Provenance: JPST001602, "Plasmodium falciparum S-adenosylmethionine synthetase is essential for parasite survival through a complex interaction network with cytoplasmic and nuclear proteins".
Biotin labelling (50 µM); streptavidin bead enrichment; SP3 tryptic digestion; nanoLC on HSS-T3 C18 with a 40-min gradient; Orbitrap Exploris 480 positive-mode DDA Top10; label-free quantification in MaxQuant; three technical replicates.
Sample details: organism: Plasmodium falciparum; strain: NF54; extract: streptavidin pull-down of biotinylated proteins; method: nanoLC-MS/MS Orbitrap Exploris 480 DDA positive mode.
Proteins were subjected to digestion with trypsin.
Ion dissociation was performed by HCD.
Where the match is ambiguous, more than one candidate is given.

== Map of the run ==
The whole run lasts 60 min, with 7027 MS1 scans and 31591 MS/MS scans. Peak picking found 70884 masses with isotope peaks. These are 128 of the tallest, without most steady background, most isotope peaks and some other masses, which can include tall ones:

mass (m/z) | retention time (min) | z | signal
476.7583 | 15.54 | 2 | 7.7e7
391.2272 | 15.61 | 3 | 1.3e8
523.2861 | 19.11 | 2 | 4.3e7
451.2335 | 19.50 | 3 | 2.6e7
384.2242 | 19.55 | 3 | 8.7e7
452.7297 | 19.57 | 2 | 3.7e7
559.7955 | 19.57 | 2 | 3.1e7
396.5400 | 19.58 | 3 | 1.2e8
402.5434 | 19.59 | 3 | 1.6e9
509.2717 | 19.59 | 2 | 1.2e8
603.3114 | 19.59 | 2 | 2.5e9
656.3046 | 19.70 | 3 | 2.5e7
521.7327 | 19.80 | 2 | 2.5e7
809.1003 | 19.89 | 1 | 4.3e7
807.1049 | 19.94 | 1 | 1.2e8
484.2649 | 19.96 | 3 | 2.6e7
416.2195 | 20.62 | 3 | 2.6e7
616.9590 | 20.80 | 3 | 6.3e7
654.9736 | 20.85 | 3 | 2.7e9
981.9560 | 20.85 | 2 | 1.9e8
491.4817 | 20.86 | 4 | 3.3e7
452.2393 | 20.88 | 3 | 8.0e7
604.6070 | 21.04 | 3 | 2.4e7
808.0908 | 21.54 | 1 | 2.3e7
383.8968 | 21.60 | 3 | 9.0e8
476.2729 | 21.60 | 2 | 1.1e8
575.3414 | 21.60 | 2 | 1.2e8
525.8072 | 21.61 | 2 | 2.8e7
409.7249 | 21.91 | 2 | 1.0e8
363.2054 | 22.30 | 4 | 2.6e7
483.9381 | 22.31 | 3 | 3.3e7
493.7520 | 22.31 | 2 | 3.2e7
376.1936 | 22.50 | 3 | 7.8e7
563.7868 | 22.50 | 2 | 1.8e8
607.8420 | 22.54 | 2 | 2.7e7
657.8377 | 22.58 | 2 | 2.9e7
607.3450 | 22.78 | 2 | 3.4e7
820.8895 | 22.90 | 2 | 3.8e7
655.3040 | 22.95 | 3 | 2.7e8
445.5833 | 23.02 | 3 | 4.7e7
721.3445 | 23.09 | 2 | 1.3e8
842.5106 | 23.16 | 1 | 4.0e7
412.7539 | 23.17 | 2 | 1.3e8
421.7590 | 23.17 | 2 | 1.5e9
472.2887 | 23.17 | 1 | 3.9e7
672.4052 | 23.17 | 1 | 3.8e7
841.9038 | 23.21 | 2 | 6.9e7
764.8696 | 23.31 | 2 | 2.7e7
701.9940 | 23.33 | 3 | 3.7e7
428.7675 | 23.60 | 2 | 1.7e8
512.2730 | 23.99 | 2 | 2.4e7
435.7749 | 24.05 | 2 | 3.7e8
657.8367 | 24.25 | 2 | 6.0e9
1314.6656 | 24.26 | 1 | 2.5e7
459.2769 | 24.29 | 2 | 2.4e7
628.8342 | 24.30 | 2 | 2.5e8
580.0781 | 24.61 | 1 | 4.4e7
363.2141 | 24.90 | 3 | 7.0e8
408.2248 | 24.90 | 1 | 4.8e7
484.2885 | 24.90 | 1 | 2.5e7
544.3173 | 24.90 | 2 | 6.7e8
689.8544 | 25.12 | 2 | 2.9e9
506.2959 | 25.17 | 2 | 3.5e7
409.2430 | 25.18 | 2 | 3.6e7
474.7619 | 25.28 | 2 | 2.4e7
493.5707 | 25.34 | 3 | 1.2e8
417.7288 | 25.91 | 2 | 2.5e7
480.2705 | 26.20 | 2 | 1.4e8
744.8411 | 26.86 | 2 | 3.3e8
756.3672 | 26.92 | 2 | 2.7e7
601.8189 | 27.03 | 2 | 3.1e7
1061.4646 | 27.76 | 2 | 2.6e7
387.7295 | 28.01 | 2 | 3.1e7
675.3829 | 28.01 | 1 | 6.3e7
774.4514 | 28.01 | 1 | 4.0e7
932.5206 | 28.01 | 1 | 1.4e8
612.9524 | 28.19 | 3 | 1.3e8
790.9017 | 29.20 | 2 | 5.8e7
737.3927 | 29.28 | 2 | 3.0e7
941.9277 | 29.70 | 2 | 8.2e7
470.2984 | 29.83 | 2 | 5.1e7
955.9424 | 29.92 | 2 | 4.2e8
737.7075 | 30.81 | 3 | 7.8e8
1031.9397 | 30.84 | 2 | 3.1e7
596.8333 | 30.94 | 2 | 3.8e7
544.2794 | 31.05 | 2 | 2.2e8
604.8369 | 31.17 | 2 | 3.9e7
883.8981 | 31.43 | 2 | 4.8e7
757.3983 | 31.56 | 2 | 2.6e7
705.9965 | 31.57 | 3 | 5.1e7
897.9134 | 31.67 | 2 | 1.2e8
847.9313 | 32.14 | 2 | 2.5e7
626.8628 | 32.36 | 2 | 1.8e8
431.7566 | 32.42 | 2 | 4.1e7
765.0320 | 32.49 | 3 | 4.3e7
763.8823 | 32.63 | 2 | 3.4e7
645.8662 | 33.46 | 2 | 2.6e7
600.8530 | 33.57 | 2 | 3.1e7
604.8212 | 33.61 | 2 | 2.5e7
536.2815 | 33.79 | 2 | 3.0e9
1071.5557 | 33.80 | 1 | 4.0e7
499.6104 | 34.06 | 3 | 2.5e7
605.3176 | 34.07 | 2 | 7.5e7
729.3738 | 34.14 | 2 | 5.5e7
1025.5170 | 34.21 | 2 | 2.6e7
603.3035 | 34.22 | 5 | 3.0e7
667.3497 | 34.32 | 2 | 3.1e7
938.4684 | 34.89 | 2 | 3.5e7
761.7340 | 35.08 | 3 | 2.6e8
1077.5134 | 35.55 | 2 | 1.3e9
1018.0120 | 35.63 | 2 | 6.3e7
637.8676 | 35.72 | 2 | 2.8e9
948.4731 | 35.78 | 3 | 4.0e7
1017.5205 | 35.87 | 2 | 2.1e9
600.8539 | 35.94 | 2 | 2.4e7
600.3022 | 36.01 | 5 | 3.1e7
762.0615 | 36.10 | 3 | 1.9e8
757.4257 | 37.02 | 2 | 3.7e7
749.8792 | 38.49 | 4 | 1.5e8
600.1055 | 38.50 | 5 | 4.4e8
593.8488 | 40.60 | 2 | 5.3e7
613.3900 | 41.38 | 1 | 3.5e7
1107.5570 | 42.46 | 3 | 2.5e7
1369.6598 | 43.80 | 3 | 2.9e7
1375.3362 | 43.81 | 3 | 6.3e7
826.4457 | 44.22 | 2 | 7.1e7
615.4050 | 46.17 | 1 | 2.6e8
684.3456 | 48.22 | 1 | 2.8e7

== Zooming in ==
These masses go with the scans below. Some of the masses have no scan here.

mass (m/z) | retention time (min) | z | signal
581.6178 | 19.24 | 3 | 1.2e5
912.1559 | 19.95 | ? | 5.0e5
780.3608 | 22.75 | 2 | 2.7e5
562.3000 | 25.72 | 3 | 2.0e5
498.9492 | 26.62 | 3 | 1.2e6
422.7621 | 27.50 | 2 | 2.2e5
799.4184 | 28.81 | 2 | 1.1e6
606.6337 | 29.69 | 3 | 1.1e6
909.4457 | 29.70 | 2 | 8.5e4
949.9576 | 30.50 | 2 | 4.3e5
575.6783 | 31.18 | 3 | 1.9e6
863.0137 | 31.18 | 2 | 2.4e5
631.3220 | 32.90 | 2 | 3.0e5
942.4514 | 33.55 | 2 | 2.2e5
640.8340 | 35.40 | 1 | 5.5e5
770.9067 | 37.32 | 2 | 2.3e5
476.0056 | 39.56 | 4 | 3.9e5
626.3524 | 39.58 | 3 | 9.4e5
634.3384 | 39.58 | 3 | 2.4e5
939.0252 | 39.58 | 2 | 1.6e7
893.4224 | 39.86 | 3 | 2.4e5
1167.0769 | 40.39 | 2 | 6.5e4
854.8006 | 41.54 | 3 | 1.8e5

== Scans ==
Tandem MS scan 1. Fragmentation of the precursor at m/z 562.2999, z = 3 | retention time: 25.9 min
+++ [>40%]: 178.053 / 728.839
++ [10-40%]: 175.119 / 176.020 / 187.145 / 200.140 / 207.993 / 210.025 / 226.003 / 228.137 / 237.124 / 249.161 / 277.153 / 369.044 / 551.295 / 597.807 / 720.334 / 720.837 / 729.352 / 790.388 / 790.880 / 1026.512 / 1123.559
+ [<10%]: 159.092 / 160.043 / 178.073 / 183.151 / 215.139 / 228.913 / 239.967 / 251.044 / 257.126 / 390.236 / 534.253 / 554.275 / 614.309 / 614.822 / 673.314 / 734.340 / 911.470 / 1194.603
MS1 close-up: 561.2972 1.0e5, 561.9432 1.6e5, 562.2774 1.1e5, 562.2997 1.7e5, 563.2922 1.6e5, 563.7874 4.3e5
Match: LTYIAPDGSYTLKDK
Confidence in the match: 0.90
Peak labels:
187.145 → a2
215.139 → b2
390.236 → y3
597.807 → y11^2
911.470 → y8
1026.512 → y9
1123.559 → y10
1194.603 → y11

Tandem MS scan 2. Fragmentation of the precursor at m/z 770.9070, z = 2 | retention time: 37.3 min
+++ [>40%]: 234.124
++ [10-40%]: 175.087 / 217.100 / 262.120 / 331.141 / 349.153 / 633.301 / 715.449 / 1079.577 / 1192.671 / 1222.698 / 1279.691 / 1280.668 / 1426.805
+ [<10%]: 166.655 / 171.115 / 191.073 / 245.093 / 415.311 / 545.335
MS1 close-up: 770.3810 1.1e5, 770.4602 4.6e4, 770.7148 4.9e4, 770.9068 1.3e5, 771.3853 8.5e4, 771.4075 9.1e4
Match: NFSLSNYNLDLIK
Confidence in the match: 0.90
Peak labels:
234.124 → a2
245.093 → b2-NH3
262.120 → b2
331.141 → b3-H2O
349.153 → b3
1079.577 → y9
1192.671 → y10
1279.691 → y11

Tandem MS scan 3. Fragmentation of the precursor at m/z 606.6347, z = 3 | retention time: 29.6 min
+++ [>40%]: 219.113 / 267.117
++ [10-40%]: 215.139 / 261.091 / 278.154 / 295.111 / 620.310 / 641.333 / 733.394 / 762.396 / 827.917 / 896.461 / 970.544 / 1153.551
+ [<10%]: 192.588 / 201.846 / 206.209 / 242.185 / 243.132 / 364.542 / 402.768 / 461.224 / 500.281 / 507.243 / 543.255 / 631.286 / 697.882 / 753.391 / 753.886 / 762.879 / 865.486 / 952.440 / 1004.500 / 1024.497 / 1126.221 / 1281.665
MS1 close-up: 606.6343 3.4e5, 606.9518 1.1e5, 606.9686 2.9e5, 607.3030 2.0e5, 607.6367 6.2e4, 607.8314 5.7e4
Match: YMELKEQYINEVMK
Confidence in the match: 0.99
Peak labels:
242.185 → internal LK
261.091 → internal ME
267.117 → a2
278.154 → y2
295.111 → b2
543.255 → b8^2
620.310 → y5
641.333 → y10^2
697.882 → y11^2
733.394 → y6
753.391 → y12-H2O^2
753.886 → y12-NH3^2
762.396 → y12^2
827.917 → y13^2
896.461 → y7
1153.551 → y9
1281.665 → y10

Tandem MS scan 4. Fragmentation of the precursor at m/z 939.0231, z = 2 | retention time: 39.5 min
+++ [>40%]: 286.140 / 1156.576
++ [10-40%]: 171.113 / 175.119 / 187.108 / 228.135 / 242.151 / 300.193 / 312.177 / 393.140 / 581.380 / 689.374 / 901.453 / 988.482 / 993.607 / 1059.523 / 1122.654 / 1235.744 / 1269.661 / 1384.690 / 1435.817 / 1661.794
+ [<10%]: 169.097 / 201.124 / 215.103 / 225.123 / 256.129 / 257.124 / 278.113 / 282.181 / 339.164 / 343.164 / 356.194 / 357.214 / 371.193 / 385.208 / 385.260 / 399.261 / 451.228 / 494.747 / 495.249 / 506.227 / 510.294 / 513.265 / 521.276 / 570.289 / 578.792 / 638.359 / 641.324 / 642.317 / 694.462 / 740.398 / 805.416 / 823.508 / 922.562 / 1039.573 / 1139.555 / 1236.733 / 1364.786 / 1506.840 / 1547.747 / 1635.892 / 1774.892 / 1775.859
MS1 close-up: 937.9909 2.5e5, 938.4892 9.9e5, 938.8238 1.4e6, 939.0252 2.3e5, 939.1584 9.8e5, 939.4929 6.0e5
Match: LQEAAELEAVELPVPIR
Confidence in the match: 0.99
Peak labels:
175.119 → y1
225.123 → b2-NH3
242.151 → b2
371.193 → b3
385.260 → y3
495.249 → b5-H2O
513.265 → b5
581.380 → y5
642.317 → b6
694.462 → y6
823.508 → y7
922.562 → y8
993.607 → y9
1122.654 → y10
1235.744 → y11
1364.786 → y12
1435.817 → y13
1506.840 → y14
1635.892 → y15
Probably co-isolated: GIDVQQVSLVINYDLPASPDTYIHR [z=3] - b2 171.113, b3 286.140, y2 312.177, b4 385.208, b6 641.324, y5 689.374, b7 740.398, y7 901.453, y8 988.482, b10 1039.573, y9 1059.523, y10 1156.576, y11 1269.661, y12 1384.690, y13 1547.747, y14 1661.794

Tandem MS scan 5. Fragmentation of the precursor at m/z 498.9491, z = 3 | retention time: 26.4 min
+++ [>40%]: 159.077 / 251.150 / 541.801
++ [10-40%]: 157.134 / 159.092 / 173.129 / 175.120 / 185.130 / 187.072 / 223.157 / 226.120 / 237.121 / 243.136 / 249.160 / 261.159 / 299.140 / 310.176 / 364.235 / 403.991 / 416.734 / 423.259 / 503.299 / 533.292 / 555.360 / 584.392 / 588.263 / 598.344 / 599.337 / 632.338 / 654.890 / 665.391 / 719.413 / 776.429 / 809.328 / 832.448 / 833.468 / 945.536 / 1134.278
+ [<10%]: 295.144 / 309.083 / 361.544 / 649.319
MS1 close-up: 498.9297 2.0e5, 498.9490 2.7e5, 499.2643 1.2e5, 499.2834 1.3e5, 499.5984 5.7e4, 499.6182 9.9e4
Match: DAILHLSLENKNK
Confidence in the match: 0.99
Peak labels:
157.134 → internal AI-CO
159.077 → a2
185.130 → internal AI
187.072 → b2
223.157 → internal LH-CO
243.136 → internal LE
251.150 → internal LH
261.159 → y2
364.235 → internal ILH
416.734 → y7^2
503.299 → y4
533.292 → y9-NH3^2
541.801 → y9^2
598.344 → y10^2
632.338 → y5
654.890 → y11^2
832.448 → y7
945.536 → y8

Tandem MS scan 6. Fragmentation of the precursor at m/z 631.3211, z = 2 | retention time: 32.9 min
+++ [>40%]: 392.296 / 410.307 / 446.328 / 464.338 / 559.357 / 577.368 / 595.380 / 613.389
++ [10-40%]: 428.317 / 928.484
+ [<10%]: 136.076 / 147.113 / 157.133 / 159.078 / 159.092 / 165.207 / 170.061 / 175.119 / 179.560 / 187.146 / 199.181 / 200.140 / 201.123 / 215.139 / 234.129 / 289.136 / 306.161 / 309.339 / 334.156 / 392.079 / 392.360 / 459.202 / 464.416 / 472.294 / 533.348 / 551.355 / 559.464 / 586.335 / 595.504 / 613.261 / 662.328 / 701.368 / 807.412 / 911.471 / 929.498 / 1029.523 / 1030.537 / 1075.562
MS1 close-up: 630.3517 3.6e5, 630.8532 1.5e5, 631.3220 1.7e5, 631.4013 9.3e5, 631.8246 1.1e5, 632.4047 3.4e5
Match: WFNLDNPSIR
Confidence in the match: 0.90
Peak labels:
159.092 → immonium W
175.119 → y1
306.161 → a2
334.156 → b2
472.294 → y4
586.335 → y5
701.368 → y6
911.471 → y8-NH3
928.484 → y8
1075.562 → y9

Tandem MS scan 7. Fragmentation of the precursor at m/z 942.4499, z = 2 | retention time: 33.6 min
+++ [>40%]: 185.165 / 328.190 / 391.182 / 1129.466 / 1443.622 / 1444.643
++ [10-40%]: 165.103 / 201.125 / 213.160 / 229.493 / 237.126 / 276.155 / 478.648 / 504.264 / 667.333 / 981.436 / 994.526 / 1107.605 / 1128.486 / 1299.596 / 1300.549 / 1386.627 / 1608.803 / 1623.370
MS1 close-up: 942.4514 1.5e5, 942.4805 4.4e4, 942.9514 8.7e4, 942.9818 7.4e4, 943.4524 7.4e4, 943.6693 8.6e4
Match: VLDIGSGLGGGC(cam)MYIN(deam)EK
Confidence in the match: 0.99
Peak labels:
185.165 → a2
213.160 → b2
276.155 → y2
328.190 → b3
391.182 → y3
504.264 → y4
667.333 → y5
1129.466 → y10
1299.596 → y12
1386.627 → y13
1443.622 → y14

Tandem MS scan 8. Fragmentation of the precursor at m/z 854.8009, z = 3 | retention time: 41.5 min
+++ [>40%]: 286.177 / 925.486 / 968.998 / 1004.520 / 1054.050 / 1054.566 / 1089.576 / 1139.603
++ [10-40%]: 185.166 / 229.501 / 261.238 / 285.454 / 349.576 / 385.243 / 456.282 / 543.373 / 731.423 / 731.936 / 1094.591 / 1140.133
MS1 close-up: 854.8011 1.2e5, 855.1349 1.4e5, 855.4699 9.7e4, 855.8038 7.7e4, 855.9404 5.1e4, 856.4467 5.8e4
Match: TALVAVASGSEDVEYITVVDVLRR
Confidence in the match: 0.90
Peak labels:
286.177 → b3
385.243 → b4
456.282 → b5
543.373 → y4
731.423 → y12^2
925.486 → y16^2
968.998 → y17^2
1004.520 → y18^2
1054.050 → y19^2
1089.576 → y20^2

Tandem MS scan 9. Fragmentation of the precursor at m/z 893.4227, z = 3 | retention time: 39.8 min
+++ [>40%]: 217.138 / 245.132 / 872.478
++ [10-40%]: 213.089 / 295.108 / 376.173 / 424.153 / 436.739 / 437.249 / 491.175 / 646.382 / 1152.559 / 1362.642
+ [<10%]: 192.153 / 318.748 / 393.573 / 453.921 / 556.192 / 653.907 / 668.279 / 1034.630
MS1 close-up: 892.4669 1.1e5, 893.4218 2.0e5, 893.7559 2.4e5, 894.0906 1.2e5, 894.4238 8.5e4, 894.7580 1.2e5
Match: MIMYEMIKEFPDYDPEVDTLAK
Confidence in the match: 0.90
Peak labels:
213.089 → internal PD
217.138 → a2
245.132 → b2
376.173 → b3
424.153 → internal MYE
436.739 → y8^2
491.175 → internal PDYD
646.382 → y6
668.279 → b5
872.478 → y8
1362.642 → y12

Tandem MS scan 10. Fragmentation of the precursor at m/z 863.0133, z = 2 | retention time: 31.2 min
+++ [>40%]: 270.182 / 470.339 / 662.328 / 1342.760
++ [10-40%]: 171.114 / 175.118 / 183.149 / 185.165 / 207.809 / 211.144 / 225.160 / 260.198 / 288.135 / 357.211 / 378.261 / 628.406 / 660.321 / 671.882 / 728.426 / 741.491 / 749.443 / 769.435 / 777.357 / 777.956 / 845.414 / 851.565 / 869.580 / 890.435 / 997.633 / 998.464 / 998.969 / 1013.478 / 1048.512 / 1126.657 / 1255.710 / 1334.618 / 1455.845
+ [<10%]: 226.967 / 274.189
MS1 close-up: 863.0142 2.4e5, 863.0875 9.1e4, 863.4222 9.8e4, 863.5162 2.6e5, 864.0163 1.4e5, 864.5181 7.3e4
Match: GIVISEEQKLGTPLLK
Confidence in the match: 0.99
Peak labels:
171.114 → b2
183.149 → internal PL-CO
211.144 → internal PL
260.198 → y2
270.182 → b3
470.339 → y4
628.406 → y6
671.882 → y12^2
728.426 → y13^2
741.491 → y7
769.435 → y14-NH3^2
777.956 → y14^2
851.565 → y8-H2O
869.580 → y8
997.633 → y9
1255.710 → b12
1342.760 → y12
1455.845 → y13

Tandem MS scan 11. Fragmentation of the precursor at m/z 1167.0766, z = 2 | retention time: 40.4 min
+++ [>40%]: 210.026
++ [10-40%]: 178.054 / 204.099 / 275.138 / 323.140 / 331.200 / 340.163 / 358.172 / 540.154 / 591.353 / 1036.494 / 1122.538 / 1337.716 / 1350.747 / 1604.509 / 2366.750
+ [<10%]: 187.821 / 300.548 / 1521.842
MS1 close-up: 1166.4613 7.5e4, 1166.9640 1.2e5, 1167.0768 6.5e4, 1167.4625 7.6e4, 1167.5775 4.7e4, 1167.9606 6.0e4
Match: MYNC(cam)ELAIYNNEIIFISPK selected as M+1
Confidence in the match: 0.60
Lower-ranked matches: another sequence or form (confidence 0.40)
Peak labels:
331.200 → y3
591.353 → y5
1337.716 → y11
1521.842 → y13

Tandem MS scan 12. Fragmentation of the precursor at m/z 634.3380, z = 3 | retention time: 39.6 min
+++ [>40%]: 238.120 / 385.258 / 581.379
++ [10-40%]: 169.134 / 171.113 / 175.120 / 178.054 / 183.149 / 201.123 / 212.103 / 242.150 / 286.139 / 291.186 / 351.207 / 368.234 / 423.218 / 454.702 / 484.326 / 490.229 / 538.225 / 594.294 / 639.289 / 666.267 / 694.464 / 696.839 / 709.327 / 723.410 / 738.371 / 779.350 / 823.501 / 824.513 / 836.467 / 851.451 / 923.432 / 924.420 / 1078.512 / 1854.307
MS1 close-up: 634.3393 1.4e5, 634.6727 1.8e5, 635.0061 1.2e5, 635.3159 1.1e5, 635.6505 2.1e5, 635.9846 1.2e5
Compared with scan 4, this peptide measures about 23.96 Da heavier. Recurring here: that scan's b2, y1, y3, y5, y6 and y7. Moved by the same mass: that scan's b6 to 666.267.
Match: LQEAAELEAVELPVPIR + an aluminium ion in place of three protons (+23.958 Da) (site open)
Confidence in the match: 0.90
Peak labels:
171.113 → internal AV
175.120 → y1
242.150 → b2
368.234 → y3-NH3
385.258 → y3
484.326 → y4
581.379 → y5
666.267 → b6
694.464 → y6
779.350 → b7
823.501 → y7
1078.512 → b10

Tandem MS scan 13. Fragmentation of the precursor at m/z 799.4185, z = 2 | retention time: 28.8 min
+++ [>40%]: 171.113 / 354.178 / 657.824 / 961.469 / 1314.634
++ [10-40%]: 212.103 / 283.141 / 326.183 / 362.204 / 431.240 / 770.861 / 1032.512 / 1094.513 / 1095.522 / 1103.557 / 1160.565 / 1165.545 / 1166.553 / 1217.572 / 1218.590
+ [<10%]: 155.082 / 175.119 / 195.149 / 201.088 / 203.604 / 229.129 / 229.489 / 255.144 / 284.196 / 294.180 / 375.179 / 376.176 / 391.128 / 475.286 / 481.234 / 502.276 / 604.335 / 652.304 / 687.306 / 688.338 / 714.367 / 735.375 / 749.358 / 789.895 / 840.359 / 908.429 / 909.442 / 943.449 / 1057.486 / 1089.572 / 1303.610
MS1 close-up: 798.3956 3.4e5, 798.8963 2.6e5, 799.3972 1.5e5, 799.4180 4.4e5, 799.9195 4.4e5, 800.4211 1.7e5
Match: AVLPGGAAPEMELSQK
Confidence in the match: 0.99
Peak labels:
155.082 → internal PG
171.113 → b2
212.103 → internal PGG
283.141 → internal PGGA
284.196 → b3
354.178 → internal PGGAA
362.204 → y3
475.286 → y4
481.234 → y8^2
604.335 → y5
657.824 → y13^2
687.306 → internal PEMELS
714.367 → y14^2
735.375 → y6
943.449 → y8-H2O
961.469 → y8
1032.512 → y9
1103.557 → y10
1160.565 → y11
1217.572 → y12
1314.634 → y13

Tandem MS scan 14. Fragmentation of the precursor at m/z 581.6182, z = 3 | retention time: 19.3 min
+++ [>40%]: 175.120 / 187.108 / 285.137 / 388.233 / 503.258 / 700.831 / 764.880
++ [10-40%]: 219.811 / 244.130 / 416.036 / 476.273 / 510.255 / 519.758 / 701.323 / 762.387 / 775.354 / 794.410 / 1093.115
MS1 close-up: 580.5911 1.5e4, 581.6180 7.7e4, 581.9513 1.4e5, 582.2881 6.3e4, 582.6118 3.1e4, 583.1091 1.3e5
Match: DVKFTDDQYKDAAAR
Confidence in the match: 0.90
Peak labels:
175.120 → y1
187.108 → a2
244.130 → internal KD
388.233 → y4
503.258 → y5
510.255 → y9-H2O^2
700.831 → y12^2
764.880 → y13^2
794.410 → y7

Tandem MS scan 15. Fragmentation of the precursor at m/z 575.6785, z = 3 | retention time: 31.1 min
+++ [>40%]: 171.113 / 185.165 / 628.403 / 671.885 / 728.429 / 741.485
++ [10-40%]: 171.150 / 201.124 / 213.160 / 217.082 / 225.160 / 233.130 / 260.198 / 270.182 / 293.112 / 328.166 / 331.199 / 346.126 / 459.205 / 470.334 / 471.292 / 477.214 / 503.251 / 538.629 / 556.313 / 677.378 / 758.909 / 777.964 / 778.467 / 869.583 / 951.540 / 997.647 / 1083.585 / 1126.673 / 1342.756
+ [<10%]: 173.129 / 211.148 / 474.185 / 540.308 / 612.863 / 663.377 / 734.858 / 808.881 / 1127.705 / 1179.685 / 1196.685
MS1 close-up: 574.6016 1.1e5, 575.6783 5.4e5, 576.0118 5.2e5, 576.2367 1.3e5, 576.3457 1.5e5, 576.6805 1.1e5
The same neutral mass as scan 10, at another charge and at about the same time. The peaks in common include that scan's y6, y7, y8, y9, y12, y12^2, y13^2 and y14^2.
Match: GIVISEEQKLGTPLLK
Confidence in the match: 0.99
Peak labels:
171.113 → b2
173.129 → internal IS-CO
185.165 → internal IV-CO
201.124 → internal IS
213.160 → internal IV
217.082 → internal SE
260.198 → y2
270.182 → b3
346.126 → internal SEE
470.334 → y4
474.185 → internal SEEQ
540.308 → b10-H2O^2
628.403 → y6
663.377 → y12-NH3^2
671.885 → y12^2
728.429 → y13^2
741.485 → y7
777.964 → y14^2
778.467 → y14^2 iso1
869.583 → y8
997.647 → y9
1126.673 → y10
1342.756 → y12

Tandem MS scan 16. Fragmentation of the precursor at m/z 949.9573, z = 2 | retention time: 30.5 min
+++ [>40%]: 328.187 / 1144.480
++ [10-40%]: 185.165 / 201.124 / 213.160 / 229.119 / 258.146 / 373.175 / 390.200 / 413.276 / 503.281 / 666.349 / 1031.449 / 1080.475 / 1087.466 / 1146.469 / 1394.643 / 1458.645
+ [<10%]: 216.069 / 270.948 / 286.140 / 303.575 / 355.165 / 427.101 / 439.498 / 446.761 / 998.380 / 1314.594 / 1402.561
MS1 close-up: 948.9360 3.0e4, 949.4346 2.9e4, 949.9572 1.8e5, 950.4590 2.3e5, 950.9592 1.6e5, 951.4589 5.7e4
Against scan 7, the neutral mass is about 15.01 Da heavier. The peaks in common include scan 7's b2 and b3. Moved by the same mass: scan 7's y10 to 1144.480, y12 to 1314.594, y14 to 1458.645.
Match: VLDIGSGLGGGC(cam)M(ox)YINEK
Confidence in the match: 0.99
Peak labels:
185.165 → a2
201.124 → internal LD-CO
213.160 → b2
229.119 → internal LD
258.146 → y2-H2O
286.140 → internal DIG
328.187 → b3
373.175 → y3-NH3
390.200 → y3
503.281 → y4
666.349 → y5
1080.475 → y10-CH4SO
1087.466 → y9
1144.480 → y10
1314.594 → y12
1394.643 → y14-CH4SO
1458.645 → y14

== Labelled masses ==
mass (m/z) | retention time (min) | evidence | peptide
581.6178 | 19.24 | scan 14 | DVKFTDDQYKDAAAR
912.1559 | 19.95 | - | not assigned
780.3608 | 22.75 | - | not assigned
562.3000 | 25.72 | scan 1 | LTYIAPDGSYTLKDK
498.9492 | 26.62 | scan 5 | DAILHLSLENKNK
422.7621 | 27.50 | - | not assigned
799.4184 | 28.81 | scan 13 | AVLPGGAAPEMELSQK
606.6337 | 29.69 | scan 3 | YMELKEQYINEVMK
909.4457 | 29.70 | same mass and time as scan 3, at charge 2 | YMELKEQYINEVMK
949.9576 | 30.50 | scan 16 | VLDIGSGLGGGC(cam)M(ox)YINEK
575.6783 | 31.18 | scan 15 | GIVISEEQKLGTPLLK
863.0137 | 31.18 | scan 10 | GIVISEEQKLGTPLLK
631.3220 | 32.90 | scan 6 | WFNLDNPSIR
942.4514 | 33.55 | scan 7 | VLDIGSGLGGGC(cam)MYIN(deam)EK
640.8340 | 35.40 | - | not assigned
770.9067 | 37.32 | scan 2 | NFSLSNYNLDLIK
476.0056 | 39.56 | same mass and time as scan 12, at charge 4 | LQEAAELEAVELPVPIR and an aluminium ion in place of three protons (+23.958 Da), position not fixed by the fragments
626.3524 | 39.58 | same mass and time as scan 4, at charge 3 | LQEAAELEAVELPVPIR
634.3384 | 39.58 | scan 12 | LQEAAELEAVELPVPIR and an aluminium ion in place of three protons (+23.958 Da), position not fixed by the fragments
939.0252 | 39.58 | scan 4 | LQEAAELEAVELPVPIR
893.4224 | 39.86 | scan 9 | MIMYEMIKEFPDYDPEVDTLAK
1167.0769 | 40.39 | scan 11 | MYNC(cam)ELAIYNNEIIFISPK selected as M+1 (uncertain)
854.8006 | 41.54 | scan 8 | TALVAVASGSEDVEYITVVDVLRR